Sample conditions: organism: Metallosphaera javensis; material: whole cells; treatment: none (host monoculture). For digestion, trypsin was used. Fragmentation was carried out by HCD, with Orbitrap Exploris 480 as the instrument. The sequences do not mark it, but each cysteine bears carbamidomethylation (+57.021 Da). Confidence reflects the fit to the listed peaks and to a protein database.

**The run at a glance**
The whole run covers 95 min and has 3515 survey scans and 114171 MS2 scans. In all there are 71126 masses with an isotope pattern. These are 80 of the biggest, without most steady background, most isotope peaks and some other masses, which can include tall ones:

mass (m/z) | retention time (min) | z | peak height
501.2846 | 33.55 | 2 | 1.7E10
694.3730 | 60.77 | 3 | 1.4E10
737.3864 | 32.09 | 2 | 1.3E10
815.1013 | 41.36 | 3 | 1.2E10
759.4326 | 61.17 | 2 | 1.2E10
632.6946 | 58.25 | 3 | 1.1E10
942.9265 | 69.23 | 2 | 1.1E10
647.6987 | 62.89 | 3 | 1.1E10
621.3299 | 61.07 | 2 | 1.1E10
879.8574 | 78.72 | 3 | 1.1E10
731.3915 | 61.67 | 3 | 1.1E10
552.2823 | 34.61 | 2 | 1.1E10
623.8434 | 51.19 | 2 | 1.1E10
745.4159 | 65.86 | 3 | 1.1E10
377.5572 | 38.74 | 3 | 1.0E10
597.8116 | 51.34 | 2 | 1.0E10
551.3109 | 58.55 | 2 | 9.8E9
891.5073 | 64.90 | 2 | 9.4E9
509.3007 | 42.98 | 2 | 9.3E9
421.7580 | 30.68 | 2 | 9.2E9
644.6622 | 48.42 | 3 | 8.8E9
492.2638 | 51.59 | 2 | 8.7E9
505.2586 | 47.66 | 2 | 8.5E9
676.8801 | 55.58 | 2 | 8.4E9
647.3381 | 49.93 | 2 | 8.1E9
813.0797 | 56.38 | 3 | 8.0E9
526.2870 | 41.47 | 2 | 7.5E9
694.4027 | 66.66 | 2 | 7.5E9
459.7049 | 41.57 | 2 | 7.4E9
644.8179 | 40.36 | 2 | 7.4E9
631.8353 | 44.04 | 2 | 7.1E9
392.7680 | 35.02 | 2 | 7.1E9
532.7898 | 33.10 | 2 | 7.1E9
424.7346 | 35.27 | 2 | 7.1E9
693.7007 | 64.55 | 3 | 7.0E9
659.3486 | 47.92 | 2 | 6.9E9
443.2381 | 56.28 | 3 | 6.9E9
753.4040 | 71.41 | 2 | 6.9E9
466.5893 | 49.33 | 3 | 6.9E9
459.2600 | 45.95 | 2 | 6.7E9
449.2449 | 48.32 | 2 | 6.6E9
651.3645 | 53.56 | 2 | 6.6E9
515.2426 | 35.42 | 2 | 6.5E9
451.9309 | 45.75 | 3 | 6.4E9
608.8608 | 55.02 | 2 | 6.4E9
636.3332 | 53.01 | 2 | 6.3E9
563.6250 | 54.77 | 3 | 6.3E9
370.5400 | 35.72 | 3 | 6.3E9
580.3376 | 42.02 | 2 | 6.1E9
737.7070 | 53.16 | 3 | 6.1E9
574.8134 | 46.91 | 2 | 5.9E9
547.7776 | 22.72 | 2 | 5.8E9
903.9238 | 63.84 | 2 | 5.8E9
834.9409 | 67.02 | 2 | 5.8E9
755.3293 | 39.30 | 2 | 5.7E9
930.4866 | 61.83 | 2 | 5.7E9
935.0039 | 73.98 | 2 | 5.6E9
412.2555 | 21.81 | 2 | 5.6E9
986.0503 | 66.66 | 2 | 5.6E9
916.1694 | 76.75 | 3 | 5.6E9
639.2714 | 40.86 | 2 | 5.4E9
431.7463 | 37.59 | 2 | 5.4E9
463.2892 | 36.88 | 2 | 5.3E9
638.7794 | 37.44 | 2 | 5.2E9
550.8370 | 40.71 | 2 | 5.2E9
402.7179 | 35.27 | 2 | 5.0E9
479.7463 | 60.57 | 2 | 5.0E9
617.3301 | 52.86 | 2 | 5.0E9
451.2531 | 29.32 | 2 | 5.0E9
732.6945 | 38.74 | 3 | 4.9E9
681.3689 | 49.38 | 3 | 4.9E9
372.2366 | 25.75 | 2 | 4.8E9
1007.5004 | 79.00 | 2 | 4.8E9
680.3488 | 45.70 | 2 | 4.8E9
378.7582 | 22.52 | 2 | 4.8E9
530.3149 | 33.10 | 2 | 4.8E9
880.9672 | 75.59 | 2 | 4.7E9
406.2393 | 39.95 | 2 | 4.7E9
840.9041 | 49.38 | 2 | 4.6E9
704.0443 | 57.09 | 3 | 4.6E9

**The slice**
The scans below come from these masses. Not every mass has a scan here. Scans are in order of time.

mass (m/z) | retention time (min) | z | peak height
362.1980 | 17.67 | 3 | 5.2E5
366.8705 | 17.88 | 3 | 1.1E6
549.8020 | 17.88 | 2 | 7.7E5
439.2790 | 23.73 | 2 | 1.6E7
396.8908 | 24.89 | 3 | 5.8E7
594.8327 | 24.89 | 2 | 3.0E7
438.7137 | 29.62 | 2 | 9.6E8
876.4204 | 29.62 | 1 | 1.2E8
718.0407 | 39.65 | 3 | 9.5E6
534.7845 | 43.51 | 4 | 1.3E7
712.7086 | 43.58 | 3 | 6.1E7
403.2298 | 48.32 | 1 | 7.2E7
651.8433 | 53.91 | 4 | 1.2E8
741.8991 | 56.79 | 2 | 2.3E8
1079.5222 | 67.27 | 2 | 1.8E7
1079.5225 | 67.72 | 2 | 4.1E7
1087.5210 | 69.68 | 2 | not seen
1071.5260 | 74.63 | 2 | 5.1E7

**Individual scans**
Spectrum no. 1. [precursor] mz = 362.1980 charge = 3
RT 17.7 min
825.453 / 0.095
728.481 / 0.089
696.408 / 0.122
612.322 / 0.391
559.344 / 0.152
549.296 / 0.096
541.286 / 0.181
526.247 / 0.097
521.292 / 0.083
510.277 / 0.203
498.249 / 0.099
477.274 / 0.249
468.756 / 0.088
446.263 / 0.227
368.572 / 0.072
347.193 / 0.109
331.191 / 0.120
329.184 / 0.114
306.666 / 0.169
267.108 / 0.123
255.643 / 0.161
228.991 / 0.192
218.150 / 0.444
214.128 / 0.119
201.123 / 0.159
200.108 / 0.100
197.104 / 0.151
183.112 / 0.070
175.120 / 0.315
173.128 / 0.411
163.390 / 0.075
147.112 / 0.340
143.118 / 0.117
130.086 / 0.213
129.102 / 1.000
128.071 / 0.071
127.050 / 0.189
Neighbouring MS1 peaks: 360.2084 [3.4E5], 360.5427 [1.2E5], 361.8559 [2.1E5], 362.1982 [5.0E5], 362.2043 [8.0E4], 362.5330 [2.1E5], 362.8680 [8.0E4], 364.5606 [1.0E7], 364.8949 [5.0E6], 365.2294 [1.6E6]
Assignment: MKEHLVEAK - very strong, 99%
Fragment ions: 147.112 = y1; 218.150 = y2; 347.193 = y3; 446.263 = y4; 559.344 = y5; 696.408 = y6; 825.453 = y7; 477.274 = y8 2+; 526.247 = b4; 129.102 = y1-H2O; 130.086 = y1-NH3; 201.123 = y2-NH3; 329.184 = y3-H2O; 468.756 = y8-NH3 2+; 498.249 = a4

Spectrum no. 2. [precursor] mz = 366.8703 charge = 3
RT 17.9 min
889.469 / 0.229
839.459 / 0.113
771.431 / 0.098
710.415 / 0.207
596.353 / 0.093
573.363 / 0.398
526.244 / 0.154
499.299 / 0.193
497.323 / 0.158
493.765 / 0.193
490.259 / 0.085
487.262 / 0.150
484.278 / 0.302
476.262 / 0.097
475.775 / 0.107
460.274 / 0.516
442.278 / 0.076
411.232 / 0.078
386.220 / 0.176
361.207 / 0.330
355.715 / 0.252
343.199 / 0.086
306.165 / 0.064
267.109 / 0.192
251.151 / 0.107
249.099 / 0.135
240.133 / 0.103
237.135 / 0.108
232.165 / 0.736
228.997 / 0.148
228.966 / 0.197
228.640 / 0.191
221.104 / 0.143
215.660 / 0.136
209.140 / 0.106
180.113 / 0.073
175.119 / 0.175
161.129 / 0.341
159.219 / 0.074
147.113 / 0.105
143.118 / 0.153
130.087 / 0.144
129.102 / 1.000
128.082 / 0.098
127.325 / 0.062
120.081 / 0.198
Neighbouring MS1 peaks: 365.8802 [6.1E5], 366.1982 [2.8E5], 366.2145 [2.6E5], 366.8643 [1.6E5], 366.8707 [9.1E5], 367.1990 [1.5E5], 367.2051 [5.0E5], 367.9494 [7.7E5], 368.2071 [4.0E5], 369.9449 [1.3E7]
Assignment: MKEHLVEAK[Methyl] - very weak, 30%; else MKEHLVE[Methyl]AK - very weak, 25%; else anything else - weak, 45%
These differ only in where the modification sits.
Fragment ions (top candidate): 161.129 = y1; 232.165 = y2; 361.207 = y3; 460.274 = y4; 573.363 = y5; 710.415 = y6; 355.715 = y6 2+; 839.459 = y7; 484.278 = y8 2+; 526.244 = b4; 143.118 = y1-H2O; 343.199 = y3-H2O; 411.232 = y7-H2O 2+; 475.775 = y8-NH3 2+; 249.099 = int(EH-H2O); 251.151 = int(HL); 267.109 = int(EH)

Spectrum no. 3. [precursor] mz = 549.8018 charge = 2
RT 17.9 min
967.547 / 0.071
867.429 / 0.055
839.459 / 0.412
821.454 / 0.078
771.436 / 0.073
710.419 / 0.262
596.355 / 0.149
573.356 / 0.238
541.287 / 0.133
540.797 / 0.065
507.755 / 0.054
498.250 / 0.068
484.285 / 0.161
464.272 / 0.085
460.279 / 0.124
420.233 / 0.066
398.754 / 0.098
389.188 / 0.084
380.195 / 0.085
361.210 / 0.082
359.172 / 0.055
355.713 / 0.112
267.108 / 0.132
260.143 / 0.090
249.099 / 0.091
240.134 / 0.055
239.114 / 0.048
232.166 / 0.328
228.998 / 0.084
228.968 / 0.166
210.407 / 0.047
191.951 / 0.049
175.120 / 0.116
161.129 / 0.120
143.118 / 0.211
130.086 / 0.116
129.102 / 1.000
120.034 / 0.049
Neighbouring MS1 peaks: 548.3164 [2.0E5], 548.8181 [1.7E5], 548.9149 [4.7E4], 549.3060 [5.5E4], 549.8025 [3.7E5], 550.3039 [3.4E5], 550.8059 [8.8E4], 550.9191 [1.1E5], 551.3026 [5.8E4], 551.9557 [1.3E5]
Assignment: no peptide assigned

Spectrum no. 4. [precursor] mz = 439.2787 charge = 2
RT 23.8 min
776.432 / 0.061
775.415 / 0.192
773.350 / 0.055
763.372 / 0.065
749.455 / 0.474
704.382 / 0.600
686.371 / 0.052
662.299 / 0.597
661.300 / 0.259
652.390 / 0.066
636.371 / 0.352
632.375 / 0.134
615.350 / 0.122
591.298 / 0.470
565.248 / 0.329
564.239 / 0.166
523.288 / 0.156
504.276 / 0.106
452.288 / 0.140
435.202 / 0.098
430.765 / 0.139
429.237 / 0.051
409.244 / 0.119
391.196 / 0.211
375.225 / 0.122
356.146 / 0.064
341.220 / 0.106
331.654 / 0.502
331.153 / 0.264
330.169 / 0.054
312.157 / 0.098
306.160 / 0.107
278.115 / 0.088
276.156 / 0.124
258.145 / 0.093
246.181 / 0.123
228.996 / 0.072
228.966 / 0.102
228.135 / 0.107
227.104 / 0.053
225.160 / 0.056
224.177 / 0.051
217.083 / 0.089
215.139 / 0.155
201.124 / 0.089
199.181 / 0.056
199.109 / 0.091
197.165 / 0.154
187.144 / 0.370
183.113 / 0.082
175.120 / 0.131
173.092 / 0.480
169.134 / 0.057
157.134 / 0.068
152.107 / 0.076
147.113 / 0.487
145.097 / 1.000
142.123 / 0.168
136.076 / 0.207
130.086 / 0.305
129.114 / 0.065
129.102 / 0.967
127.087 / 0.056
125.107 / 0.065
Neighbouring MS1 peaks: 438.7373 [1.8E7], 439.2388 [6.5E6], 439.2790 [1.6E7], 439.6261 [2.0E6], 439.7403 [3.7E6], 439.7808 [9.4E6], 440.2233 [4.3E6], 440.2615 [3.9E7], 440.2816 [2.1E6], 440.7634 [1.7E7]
Assignment: KINIYVK - weak, 50%; else anything else - weak, 50%
Fragment ions: 147.113 = y1; 246.181 = y2; 409.244 = y3; 636.371 = y5; 749.455 = y6; 632.375 = b5; 129.102 = y1-H2O; 130.086 = y1-NH3; 224.177 = b2-H2O; 225.160 = b2-NH3; 452.288 = b4-NH3; 615.350 = b5-NH3; 430.765 = prec-NH3 2+; 341.220 = int(INI); 391.196 = int(NIY); 136.076 = Imm-Y
Probable co-eluting peptide: TALSEVEK [z=2] - 173.092 = b2; 276.156 = y2; 375.225 = y3; 591.298 = y5; 704.382 = y6; 775.415 = y7

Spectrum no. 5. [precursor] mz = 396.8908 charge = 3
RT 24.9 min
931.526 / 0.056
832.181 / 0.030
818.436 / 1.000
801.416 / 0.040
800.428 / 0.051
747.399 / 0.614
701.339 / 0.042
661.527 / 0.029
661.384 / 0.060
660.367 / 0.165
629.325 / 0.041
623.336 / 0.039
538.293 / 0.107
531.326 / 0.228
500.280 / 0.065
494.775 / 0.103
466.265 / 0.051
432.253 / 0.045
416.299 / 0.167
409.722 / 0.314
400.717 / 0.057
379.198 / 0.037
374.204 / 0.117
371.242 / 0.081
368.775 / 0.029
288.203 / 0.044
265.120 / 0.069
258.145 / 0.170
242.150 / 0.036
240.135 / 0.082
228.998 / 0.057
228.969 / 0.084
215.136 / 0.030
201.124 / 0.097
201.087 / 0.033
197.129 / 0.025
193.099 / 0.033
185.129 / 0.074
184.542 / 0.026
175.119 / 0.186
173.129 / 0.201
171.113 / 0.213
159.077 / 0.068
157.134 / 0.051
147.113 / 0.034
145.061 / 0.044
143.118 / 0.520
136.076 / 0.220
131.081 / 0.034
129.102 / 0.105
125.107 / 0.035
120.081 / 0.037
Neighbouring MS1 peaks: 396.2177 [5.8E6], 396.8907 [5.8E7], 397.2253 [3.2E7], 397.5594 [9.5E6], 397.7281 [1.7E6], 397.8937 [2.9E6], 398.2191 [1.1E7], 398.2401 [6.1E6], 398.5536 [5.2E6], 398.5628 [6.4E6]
Assignment: LSGIASEDKIR - very strong, 99%
Fragment ions: 175.119 = y1; 288.203 = y2; 416.299 = y3; 531.326 = y4; 660.367 = y5; 747.399 = y6; 374.204 = y6 2+; 818.436 = y7; 409.722 = y7 2+; 931.526 = y8; 466.265 = y8 2+; 494.775 = y9 2+; 538.293 = y10 2+; 201.124 = b2; 258.145 = b3; 800.428 = y7-H2O; 801.416 = y7-NH3; 400.717 = y7-H2O 2+; 240.135 = b3-H2O; 173.129 = a2; 131.081 = int(AS-CO); 143.118 = int(GI-CO); 145.061 = int(SG); 157.134 = int(IA-CO); 159.077 = int(AS); 171.113 = int(GI); 185.129 = int(IA); 242.150 = int(GIA)

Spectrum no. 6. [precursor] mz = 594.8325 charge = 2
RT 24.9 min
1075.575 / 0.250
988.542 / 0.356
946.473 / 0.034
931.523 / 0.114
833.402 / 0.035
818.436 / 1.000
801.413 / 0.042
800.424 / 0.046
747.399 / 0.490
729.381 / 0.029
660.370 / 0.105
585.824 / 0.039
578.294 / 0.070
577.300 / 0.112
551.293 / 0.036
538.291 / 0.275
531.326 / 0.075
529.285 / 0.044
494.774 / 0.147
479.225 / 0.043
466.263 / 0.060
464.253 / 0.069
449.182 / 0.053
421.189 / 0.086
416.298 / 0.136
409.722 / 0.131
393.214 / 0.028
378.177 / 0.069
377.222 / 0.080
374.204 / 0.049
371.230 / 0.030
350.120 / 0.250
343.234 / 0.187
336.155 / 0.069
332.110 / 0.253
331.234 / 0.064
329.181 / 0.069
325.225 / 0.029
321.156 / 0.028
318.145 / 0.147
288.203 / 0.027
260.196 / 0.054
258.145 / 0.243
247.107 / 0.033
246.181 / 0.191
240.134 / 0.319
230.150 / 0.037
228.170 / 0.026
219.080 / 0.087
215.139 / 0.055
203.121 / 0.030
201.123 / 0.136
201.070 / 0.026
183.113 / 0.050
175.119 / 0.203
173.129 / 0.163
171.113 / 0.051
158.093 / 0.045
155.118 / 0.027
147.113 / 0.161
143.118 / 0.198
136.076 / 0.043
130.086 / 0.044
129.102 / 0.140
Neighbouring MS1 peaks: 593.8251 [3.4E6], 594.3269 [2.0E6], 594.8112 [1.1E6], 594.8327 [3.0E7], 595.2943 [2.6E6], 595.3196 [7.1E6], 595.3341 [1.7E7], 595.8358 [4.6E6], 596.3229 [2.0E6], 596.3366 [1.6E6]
Same neutral mass as scan 5, in a different charge state and at about the same time. Shared peaks include that scan's y6, y6 2+, y7, y7 2+, y8, y8 2+, y9 2+ and y10 2+.
Assignment: LSGIASEDKIR - very strong, 99%
Fragment ions: 175.119 = y1; 288.203 = y2; 416.298 = y3; 531.326 = y4; 660.370 = y5; 747.399 = y6; 374.204 = y6 2+; 818.436 = y7; 409.722 = y7 2+; 931.523 = y8; 466.263 = y8 2+; 988.542 = y9; 494.774 = y9 2+; 1075.575 = y10; 538.291 = y10 2+; 201.123 = b2; 258.145 = b3; 371.230 = b4; 158.093 = y1-NH3; 800.424 = y7-H2O; 801.413 = y7-NH3; 529.285 = y10-H2O 2+; 183.113 = b2-H2O; 240.134 = b3-H2O; 173.129 = a2; 230.150 = a3; 343.234 = a4; 585.824 = prec-H2O 2+; 143.118 = int(GI-CO); 171.113 = int(GI); 329.181 = int(SGIA); 332.110 = int(SED)

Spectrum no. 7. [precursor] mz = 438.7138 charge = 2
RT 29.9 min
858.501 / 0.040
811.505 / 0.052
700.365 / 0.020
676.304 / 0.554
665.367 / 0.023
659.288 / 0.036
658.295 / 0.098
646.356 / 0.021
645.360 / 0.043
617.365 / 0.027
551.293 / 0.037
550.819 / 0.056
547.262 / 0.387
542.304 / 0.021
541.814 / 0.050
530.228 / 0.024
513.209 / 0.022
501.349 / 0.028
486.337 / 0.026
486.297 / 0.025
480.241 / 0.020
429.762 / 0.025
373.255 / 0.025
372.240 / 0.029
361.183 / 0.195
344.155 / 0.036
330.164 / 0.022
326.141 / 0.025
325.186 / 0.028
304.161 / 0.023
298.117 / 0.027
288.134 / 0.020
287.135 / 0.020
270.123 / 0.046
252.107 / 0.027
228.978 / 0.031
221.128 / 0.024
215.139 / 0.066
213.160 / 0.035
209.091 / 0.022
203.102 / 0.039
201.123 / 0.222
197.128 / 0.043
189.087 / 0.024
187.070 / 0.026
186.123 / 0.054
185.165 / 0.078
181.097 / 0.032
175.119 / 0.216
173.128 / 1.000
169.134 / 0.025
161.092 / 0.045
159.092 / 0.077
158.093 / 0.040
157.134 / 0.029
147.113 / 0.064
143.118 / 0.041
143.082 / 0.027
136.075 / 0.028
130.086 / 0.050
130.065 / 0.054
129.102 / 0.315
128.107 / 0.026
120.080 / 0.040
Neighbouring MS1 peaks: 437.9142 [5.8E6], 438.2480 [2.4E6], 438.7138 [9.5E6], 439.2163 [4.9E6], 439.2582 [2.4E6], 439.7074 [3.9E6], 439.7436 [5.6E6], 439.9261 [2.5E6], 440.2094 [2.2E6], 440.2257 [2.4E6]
Assignment: SLEWGER - very strong, 99%
Fragment ions: 175.119 = y1; 304.161 = y2; 361.183 = y3; 547.262 = y4; 676.304 = y5; 201.123 = b2; 330.164 = b3; 158.093 = y1-NH3; 287.135 = y2-NH3; 344.155 = y3-NH3; 658.295 = y5-H2O; 173.128 = a2; 187.070 = int(GE); 159.092 = Imm-W

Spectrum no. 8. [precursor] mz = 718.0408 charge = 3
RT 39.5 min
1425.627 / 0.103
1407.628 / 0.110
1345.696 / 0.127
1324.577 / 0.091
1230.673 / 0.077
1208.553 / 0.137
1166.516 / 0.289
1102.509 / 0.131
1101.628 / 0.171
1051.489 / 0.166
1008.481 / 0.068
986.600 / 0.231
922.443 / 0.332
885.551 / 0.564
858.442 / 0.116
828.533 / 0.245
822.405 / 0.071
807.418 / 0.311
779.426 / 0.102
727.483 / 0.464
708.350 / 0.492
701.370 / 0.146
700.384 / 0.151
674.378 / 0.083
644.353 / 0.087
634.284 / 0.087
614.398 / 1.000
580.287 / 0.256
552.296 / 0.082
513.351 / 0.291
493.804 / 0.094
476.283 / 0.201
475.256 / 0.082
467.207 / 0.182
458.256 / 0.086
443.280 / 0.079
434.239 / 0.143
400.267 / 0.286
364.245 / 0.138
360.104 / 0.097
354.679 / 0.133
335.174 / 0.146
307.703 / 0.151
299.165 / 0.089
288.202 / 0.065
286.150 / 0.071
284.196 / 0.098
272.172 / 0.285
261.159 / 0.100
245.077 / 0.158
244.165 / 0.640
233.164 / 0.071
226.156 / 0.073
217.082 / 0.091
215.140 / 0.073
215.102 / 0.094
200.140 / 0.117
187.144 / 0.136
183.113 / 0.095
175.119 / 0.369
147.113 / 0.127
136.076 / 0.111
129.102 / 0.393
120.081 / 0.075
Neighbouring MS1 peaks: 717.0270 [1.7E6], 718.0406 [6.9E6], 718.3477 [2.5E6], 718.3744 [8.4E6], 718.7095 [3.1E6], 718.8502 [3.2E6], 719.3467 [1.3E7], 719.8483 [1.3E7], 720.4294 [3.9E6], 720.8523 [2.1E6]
Assignment: RYM[Oxidation]LQVDEDTGTITIKPR - very strong, 99%
Fragment ions: 175.119 = y1; 272.172 = y2; 400.267 = y3; 513.351 = y4; 614.398 = y5; 307.703 = y5 2+; 727.483 = y6; 364.245 = y6 2+; 828.533 = y7; 885.551 = y8; 443.280 = y8 2+; 986.600 = y9; 493.804 = y9 2+; 1101.628 = y10; 1230.673 = y11; 1345.696 = y12; 467.207 = b3; 580.287 = b4; 708.350 = b5; 354.679 = b5 2+; 807.418 = b6; 922.443 = b7; 1051.489 = b8; 1166.516 = b9; 634.284 = b10 2+; 1324.577 = b11; 1425.627 = b12; 644.353 = b5-CH4SO; 858.442 = b7-CH4SO; 1102.509 = b9-CH4SO; 1407.628 = b12-H2O; 552.296 = a4; 779.426 = a6; 187.144 = int(TI-CO); 215.102 = int(VD); 215.140 = int(TI); 217.082 = int(DT); 226.156 = int(KP); 245.077 = int(DE); 360.104 = int(DED); 136.076 = Imm-Y

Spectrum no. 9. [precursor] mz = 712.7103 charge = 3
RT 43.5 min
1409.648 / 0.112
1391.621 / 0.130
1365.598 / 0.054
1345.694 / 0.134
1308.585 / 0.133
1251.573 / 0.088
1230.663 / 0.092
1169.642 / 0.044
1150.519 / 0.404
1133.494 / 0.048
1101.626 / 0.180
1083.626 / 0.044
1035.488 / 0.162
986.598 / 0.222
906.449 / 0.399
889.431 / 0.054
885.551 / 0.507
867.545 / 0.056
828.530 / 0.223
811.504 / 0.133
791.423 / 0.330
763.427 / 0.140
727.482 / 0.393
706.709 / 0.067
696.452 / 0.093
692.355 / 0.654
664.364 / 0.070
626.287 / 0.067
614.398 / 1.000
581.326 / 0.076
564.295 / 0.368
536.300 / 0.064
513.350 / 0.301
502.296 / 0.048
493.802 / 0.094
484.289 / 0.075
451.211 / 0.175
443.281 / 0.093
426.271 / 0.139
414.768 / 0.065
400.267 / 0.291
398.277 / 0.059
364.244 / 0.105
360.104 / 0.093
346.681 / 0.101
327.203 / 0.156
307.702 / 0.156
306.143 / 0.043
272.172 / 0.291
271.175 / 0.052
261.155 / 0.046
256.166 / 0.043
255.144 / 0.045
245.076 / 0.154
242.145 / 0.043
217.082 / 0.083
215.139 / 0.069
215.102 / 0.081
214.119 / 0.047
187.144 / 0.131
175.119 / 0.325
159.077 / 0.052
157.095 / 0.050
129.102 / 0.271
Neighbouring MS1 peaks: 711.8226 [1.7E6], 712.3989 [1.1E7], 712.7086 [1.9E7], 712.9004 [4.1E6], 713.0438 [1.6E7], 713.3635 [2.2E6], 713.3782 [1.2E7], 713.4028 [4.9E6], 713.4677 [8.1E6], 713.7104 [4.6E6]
Compared with scan 8, this peptide measures about 15.99 Da lighter. The peaks in common include that scan's y7, y8, y8 2+, y9, y9 2+, y10, y11 and y12. Moved by the same mass, divided by the ion's charge: scan 8's b3 to 451.211, b4 to 564.295, b5 to 692.355, b5 2+ to 346.681, b6 to 791.423.
Assignment: RYMLQVDEDTGTITIKPR - very strong, 99%
Fragment ions: 175.119 = y1; 272.172 = y2; 400.267 = y3; 513.350 = y4; 614.398 = y5; 307.702 = y5 2+; 727.482 = y6; 364.244 = y6 2+; 828.530 = y7; 414.768 = y7 2+; 885.551 = y8; 443.281 = y8 2+; 986.598 = y9; 493.802 = y9 2+; 1101.626 = y10; 1230.663 = y11; 1345.694 = y12; 451.211 = b3; 564.295 = b4; 692.355 = b5; 346.681 = b5 2+; 791.423 = b6; 906.449 = b7; 1035.488 = b8; 1150.519 = b9; 1251.573 = b10; 626.287 = b10 2+; 1308.585 = b11; 1409.648 = b12; 255.144 = y2-NH3; 811.504 = y7-NH3; 867.545 = y8-H2O; 889.431 = b7-NH3; 1133.494 = b9-NH3; 1391.621 = b12-H2O; 536.300 = a4; 664.364 = a5; 763.427 = a6; 706.709 = prec-H2O 3+; 159.077 = int(TG); 187.144 = int(TI-CO); 215.102 = int(VD); 215.139 = int(TI); 217.082 = int(DT); 245.076 = int(DE); 360.104 = int(DED)

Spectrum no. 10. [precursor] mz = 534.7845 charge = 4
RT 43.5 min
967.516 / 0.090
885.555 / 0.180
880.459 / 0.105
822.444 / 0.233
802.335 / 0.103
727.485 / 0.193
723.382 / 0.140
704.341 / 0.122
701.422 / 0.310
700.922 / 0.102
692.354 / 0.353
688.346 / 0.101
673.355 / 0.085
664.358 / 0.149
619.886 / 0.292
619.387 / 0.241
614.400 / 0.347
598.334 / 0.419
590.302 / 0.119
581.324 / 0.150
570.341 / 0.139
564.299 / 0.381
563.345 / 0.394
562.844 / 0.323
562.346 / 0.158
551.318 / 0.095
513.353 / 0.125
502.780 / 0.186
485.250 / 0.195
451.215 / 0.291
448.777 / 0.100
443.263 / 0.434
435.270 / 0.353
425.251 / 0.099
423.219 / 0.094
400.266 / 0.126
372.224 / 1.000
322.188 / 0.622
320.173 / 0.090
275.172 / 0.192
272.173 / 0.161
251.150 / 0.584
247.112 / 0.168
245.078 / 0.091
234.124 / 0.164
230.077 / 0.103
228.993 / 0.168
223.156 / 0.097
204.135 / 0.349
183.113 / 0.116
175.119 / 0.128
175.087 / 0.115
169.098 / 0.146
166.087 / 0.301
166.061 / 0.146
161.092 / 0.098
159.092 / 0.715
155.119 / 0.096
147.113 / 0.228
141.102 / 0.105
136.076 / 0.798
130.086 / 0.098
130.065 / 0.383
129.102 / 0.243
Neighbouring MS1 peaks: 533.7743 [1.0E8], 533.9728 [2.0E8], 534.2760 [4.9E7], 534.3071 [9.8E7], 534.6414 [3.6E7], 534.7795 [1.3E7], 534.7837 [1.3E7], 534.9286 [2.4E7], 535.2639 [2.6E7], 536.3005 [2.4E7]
Same neutral mass as scan 9, at another charge and at about the same time. The peaks in common include scan 9's b5, y1, y2, y3, y4, y5, y6 and y8.
Assignment: RYMLQVDEDTGTITIKPR - very strong, 99%
Fragment ions: 175.119 = y1; 272.173 = y2; 400.266 = y3; 513.353 = y4; 614.400 = y5; 727.485 = y6; 885.555 = y8; 551.318 = y10 2+; 673.355 = y12 2+; 320.173 = b2; 451.215 = b3; 564.299 = b4; 692.354 = b5; 423.219 = a3; 664.358 = a5; 136.076 = Imm-Y
Probable co-eluting peptide: LHALYWDNM[Oxidation]APAGK [z=3] - 147.113 = y1; 204.135 = y2; 251.150 = b2; 275.172 = y3; 322.188 = b3; 372.224 = y4; 435.270 = b4; 443.263 = y5; 590.302 = y6; 598.334 = b5; 704.341 = y7

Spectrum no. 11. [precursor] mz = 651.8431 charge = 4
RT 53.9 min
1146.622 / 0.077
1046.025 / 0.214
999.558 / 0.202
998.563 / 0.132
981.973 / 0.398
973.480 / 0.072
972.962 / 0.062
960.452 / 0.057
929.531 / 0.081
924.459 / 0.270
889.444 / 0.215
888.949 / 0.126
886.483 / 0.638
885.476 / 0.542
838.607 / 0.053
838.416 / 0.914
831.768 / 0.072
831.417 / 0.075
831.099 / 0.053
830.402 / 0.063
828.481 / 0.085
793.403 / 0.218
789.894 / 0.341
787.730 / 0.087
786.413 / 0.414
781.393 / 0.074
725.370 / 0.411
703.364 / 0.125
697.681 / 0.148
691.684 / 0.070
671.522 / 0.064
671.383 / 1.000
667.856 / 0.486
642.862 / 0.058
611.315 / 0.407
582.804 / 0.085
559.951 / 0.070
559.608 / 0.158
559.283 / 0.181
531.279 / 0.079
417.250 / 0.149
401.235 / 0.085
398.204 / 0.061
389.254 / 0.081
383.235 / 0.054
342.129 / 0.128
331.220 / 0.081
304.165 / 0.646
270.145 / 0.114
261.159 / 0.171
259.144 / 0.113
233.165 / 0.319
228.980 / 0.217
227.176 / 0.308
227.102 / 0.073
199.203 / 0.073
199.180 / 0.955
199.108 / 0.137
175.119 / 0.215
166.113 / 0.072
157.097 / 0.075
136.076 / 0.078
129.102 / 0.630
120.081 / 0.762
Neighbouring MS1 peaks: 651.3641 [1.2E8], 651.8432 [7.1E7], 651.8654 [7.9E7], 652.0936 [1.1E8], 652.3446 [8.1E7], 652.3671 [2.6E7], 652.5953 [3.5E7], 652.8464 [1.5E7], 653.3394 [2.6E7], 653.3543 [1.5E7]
Assignment: IISSIKDATPEDLGYAELVEERR - very strong, 99%
Fragment ions: 175.119 = y1; 331.220 = y2; 166.113 = y2 2+; 582.804 = y9 2+; 611.315 = y10 2+; 667.856 = y11 2+; 725.370 = y12 2+; 789.894 = y13 2+; 838.416 = y14 2+; 559.283 = y14 3+; 888.949 = y15 2+; 924.459 = y16 2+; 981.973 = y17 2+; 1046.025 = y18 2+; 697.681 = y18 3+; 793.403 = y21 3+; 831.099 = y22 3+; 227.176 = b2; 401.235 = b4; 828.481 = b8; 929.531 = b9; 972.962 = y17-H2O 2+; 199.180 = a2; 199.108 = int(TP); 227.102 = int(PE); 270.145 = int(ATP); 342.129 = int(PED); 136.076 = Imm-Y; 889.444 = y15 2+ isotope
Probable co-eluting peptide: GVFIVDPQGTIR [z=2] - 157.097 = b2; 304.165 = b3; 389.254 = y3; 417.250 = b4; 671.383 = y6; 786.413 = y7; 885.476 = y8; 998.563 = y9

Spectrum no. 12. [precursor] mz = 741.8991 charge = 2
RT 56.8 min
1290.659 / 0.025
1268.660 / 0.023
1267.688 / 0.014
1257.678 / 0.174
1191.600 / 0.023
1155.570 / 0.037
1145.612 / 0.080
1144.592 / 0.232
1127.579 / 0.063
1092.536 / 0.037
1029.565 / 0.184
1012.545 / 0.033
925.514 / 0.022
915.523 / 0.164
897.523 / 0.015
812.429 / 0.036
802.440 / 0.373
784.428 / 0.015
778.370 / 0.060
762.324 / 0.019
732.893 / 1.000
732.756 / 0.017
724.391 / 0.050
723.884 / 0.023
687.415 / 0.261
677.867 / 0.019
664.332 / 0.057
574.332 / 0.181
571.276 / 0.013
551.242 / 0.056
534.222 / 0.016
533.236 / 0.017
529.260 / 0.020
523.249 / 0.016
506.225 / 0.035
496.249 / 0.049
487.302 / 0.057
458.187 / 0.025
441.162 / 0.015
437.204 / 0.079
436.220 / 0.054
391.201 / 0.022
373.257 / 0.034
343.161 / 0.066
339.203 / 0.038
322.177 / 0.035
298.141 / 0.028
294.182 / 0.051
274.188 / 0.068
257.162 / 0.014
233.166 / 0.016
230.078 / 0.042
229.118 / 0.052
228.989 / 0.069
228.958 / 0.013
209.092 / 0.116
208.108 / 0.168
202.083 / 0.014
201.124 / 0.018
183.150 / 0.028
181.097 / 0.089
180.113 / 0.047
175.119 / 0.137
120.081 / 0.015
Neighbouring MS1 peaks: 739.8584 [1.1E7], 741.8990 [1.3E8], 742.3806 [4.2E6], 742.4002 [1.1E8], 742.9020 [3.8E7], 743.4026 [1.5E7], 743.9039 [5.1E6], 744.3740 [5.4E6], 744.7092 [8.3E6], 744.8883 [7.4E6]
Assignment: QPIDNLDLSNVVR - very strong, 99%
Fragment ions: 175.119 = y1; 274.188 = y2; 373.257 = y3; 487.302 = y4; 574.332 = y5; 687.415 = y6; 802.440 = y7; 915.523 = y8; 1029.565 = y9; 1144.592 = y10; 1257.678 = y11; 677.867 = y12 2+; 339.203 = b3; 257.162 = y2-NH3; 784.428 = y7-H2O; 897.523 = y8-H2O; 1012.545 = y9-NH3; 1127.579 = y10-NH3; 208.108 = b2-H2O; 209.092 = b2-NH3; 322.177 = b3-NH3; 436.220 = b4-H2O; 437.204 = b4-NH3; 551.242 = b5-NH3; 664.332 = b6-NH3; 778.370 = b7-H2O; 1092.536 = b10-H2O; 1191.600 = b11-H2O; 1290.659 = b12-H2O; 732.893 = prec-H2O 2+; 201.124 = int(LS); 202.083 = int(SN); 229.118 = int(ID); 230.078 = int(DN); 343.161 = int(IDN); 458.187 = int(DNLD)

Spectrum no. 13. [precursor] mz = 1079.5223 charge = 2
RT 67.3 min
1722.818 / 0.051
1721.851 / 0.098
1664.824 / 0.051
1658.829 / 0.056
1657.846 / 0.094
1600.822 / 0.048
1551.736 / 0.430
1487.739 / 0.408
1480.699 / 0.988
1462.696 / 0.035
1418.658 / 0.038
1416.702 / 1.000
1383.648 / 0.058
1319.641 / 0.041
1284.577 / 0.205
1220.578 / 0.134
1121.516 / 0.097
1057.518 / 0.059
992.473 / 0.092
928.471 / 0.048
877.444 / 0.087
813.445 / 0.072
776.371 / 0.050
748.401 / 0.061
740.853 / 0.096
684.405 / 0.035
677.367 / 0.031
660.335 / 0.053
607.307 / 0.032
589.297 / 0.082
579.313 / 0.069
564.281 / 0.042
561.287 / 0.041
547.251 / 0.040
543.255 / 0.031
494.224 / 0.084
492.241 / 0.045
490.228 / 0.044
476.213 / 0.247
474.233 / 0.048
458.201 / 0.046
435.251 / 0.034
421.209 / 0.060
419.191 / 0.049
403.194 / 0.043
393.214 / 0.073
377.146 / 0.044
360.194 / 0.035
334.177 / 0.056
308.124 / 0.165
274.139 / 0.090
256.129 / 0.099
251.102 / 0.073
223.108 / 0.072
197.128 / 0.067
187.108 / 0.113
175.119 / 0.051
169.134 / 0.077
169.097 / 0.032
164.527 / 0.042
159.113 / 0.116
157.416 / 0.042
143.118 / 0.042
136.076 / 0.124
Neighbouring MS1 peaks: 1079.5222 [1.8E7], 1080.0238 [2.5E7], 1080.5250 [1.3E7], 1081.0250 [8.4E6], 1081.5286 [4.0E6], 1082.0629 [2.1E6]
Assignment: SVSYGIAPVYEDEALEM[Oxidation]LR - very strong, 99%
Fragment ions: 175.119 = y1; 564.281 = y4; 677.367 = y5; 748.401 = y6; 877.444 = y7; 992.473 = y8; 1121.516 = y9; 1284.577 = y10; 1383.648 = y11; 1480.699 = y12; 740.853 = y12 2+; 1551.736 = y13; 776.371 = y13 2+; 1664.824 = y14; 1721.851 = y15; 187.108 = b2; 274.139 = b3; 494.224 = b5; 607.307 = b6; 547.251 = y4-NH3; 684.405 = y6-CH4SO; 813.445 = y7-CH4SO; 928.471 = y8-CH4SO; 1057.518 = y9-CH4SO; 1220.578 = y10-CH4SO; 1319.641 = y11-CH4SO; 1416.702 = y12-CH4SO; 1462.696 = y12-H2O; 1487.739 = y13-CH4SO; 1600.822 = y14-CH4SO; 1657.846 = y15-CH4SO; 169.097 = b2-H2O; 256.129 = b3-H2O; 419.191 = b4-H2O; 476.213 = b5-H2O; 589.297 = b6-H2O; 660.335 = b7-H2O; 159.113 = a2; 579.313 = a6; 169.134 = int(PV-CO); 197.128 = int(PV); 223.108 = int(SY-CO); 251.102 = int(SY); 308.124 = int(SYG); 334.177 = int(YGI); 360.194 = int(PVY); 421.209 = int(SYGI); 136.076 = Imm-Y

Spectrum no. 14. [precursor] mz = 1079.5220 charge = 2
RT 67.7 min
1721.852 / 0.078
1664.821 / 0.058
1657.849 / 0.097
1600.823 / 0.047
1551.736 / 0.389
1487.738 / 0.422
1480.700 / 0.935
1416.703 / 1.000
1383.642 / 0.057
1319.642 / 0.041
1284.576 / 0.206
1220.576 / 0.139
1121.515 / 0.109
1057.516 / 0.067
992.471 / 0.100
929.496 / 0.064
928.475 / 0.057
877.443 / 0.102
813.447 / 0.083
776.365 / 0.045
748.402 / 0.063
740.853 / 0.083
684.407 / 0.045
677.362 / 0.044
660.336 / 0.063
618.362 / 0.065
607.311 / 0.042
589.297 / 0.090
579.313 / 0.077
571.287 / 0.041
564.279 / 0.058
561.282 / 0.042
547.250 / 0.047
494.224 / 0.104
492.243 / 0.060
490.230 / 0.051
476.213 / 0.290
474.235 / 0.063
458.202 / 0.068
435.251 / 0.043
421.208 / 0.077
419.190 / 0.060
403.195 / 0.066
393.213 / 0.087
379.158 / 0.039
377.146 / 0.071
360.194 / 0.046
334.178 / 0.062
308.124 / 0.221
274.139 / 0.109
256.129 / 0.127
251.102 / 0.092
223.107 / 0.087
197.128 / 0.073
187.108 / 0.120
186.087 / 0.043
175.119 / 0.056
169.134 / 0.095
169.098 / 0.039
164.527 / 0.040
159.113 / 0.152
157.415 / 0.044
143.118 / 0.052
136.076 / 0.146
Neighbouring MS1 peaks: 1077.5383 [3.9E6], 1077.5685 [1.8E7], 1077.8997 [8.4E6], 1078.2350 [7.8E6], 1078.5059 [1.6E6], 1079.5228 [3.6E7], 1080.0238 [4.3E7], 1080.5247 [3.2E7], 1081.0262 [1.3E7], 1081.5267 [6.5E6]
The same precursor as scan 13 and at about the same time. Shared peaks include scan 13's y10, y11, y12, y12 2+, y13, y13 2+, y14 and y15.
Assignment: SVSYGIAPVYEDEALEM[Oxidation]LR - very strong, 99%
Fragment ions: 175.119 = y1; 564.279 = y4; 677.362 = y5; 748.402 = y6; 877.443 = y7; 992.471 = y8; 1121.515 = y9; 1284.576 = y10; 1383.642 = y11; 1480.700 = y12; 740.853 = y12 2+; 1551.736 = y13; 776.365 = y13 2+; 1664.821 = y14; 1721.852 = y15; 187.108 = b2; 274.139 = b3; 494.224 = b5; 607.311 = b6; 547.250 = y4-NH3; 684.407 = y6-CH4SO; 813.447 = y7-CH4SO; 928.475 = y8-CH4SO; 1057.516 = y9-CH4SO; 1220.576 = y10-CH4SO; 1319.642 = y11-CH4SO; 1416.703 = y12-CH4SO; 1487.738 = y13-CH4SO; 1600.823 = y14-CH4SO; 1657.849 = y15-CH4SO; 169.098 = b2-H2O; 256.129 = b3-H2O; 419.190 = b4-H2O; 476.213 = b5-H2O; 589.297 = b6-H2O; 660.336 = b7-H2O; 159.113 = a2; 579.313 = a6; 169.134 = int(PV-CO); 197.128 = int(PV); 223.107 = int(SY-CO); 251.102 = int(SY); 308.124 = int(SYG); 334.178 = int(YGI); 360.194 = int(PVY); 421.208 = int(SYGI); 136.076 = Imm-Y

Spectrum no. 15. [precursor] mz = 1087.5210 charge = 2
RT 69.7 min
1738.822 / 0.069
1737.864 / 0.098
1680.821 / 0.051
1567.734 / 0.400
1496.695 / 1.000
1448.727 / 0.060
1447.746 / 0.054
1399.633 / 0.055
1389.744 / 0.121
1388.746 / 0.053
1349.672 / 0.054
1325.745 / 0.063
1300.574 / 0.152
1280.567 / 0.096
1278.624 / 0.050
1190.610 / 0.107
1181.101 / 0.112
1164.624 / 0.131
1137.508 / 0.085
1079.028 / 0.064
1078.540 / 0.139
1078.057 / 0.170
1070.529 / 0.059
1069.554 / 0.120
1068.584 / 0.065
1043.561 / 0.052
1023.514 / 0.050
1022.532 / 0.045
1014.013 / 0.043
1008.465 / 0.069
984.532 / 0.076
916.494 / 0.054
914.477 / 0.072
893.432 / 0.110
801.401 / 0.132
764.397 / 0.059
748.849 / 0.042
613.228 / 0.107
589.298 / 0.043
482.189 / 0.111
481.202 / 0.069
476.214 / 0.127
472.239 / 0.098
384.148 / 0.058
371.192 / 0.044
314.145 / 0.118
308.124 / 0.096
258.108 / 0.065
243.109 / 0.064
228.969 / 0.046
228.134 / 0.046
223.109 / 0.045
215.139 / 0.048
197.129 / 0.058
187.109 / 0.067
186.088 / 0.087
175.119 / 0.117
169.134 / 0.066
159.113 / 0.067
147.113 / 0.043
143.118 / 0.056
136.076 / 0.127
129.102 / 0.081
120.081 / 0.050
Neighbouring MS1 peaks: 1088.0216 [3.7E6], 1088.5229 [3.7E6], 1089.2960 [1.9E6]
Compared with scan 13, this peptide measures about 16.00 Da heavier. Shared peaks include that scan's b2 and y1. Shifted by that mass: that scan's y6 to 764.397, y7 to 893.432, y8 to 1008.465, y9 to 1137.508, y10 to 1300.574.
Assignment: SVSYGIAPVYEDEALEM[Dioxidation]LR - strong, 85%; else anything else - very weak, 15%
Fragment ions: 175.119 = y1; 764.397 = y6; 893.432 = y7; 1008.465 = y8; 1137.508 = y9; 1300.574 = y10; 1399.633 = y11; 1496.695 = y12; 748.849 = y12 2+; 1567.734 = y13; 1680.821 = y14; 187.109 = b2; 476.214 = b5-H2O; 589.298 = b6-H2O; 159.113 = a2; 169.134 = int(PV-CO); 197.129 = int(PV); 308.124 = int(SYG); 136.076 = Imm-Y

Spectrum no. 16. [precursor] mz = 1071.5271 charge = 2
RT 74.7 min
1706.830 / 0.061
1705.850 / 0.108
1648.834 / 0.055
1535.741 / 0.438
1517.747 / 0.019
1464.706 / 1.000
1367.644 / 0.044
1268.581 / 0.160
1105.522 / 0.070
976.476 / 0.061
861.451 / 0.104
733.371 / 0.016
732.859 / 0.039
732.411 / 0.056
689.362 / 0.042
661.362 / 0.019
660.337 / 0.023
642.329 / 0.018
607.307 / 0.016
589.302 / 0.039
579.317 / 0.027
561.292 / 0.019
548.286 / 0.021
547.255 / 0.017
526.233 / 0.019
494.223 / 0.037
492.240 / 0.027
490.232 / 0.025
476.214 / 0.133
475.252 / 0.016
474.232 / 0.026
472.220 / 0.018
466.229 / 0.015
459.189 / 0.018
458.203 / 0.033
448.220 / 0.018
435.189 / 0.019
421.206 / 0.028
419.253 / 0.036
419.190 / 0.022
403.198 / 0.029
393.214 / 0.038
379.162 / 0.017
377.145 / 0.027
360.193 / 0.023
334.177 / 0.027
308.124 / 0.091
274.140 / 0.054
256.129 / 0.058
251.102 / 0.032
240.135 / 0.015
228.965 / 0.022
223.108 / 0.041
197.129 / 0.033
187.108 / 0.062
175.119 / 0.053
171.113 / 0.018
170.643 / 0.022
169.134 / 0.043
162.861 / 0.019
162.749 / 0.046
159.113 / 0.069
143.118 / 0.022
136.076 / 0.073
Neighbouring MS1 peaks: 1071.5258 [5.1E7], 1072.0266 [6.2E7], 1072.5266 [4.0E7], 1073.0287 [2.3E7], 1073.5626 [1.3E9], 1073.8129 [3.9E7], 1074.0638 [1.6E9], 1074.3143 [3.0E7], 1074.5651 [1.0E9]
Relative to scan 14, this peptide measures about 15.99 Da lighter. Shared peaks include that scan's b2, b3, b5, b6 and y1. Moved by the same mass: that scan's y4 to 548.286, y6 to 732.411, y7 to 861.451, y8 to 976.476, y9 to 1105.522.
Assignment: SVSYGIAPVYEDEALEMLR - very strong, 99%
Fragment ions: 175.119 = y1; 548.286 = y4; 732.411 = y6; 861.451 = y7; 976.476 = y8; 1105.522 = y9; 1268.581 = y10; 1367.644 = y11; 1464.706 = y12; 732.859 = y12 2+; 1535.741 = y13; 1648.834 = y14; 1705.850 = y15; 187.108 = b2; 274.140 = b3; 494.223 = b5; 607.307 = b6; 1517.747 = y13-H2O; 256.129 = b3-H2O; 419.190 = b4-H2O; 476.214 = b5-H2O; 589.302 = b6-H2O; 660.337 = b7-H2O; 159.113 = a2; 466.229 = a5; 579.317 = a6; 143.118 = int(GI-CO); 169.134 = int(PV-CO); 171.113 = int(GI); 197.129 = int(PV); 223.108 = int(SY-CO); 251.102 = int(SY); 308.124 = int(SYG); 334.177 = int(YGI); 360.193 = int(PVY); 421.206 = int(SYGI); 136.076 = Imm-Y

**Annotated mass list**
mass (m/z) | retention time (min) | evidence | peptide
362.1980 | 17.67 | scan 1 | MKEHLVEAK
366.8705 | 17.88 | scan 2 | MKEHLVEAK[Methyl] (only a guess)
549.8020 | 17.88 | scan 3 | unlabelled
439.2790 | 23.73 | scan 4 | KINIYVK (uncertain)
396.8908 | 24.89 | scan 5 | LSGIASEDKIR
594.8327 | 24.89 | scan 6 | LSGIASEDKIR
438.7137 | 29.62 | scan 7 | SLEWGER
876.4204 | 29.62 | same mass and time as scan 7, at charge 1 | SLEWGER
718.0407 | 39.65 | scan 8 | RYM[Oxidation]LQVDEDTGTITIKPR
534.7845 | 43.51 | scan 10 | RYMLQVDEDTGTITIKPR
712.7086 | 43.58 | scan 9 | RYMLQVDEDTGTITIKPR
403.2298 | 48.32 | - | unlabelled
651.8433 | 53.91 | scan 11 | IISSIKDATPEDLGYAELVEERR
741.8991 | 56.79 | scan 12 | QPIDNLDLSNVVR
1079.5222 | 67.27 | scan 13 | SVSYGIAPVYEDEALEM[Oxidation]LR
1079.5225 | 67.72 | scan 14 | SVSYGIAPVYEDEALEM[Oxidation]LR
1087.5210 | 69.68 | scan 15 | SVSYGIAPVYEDEALEM[Dioxidation]LR
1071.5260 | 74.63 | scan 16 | SVSYGIAPVYEDEALEMLR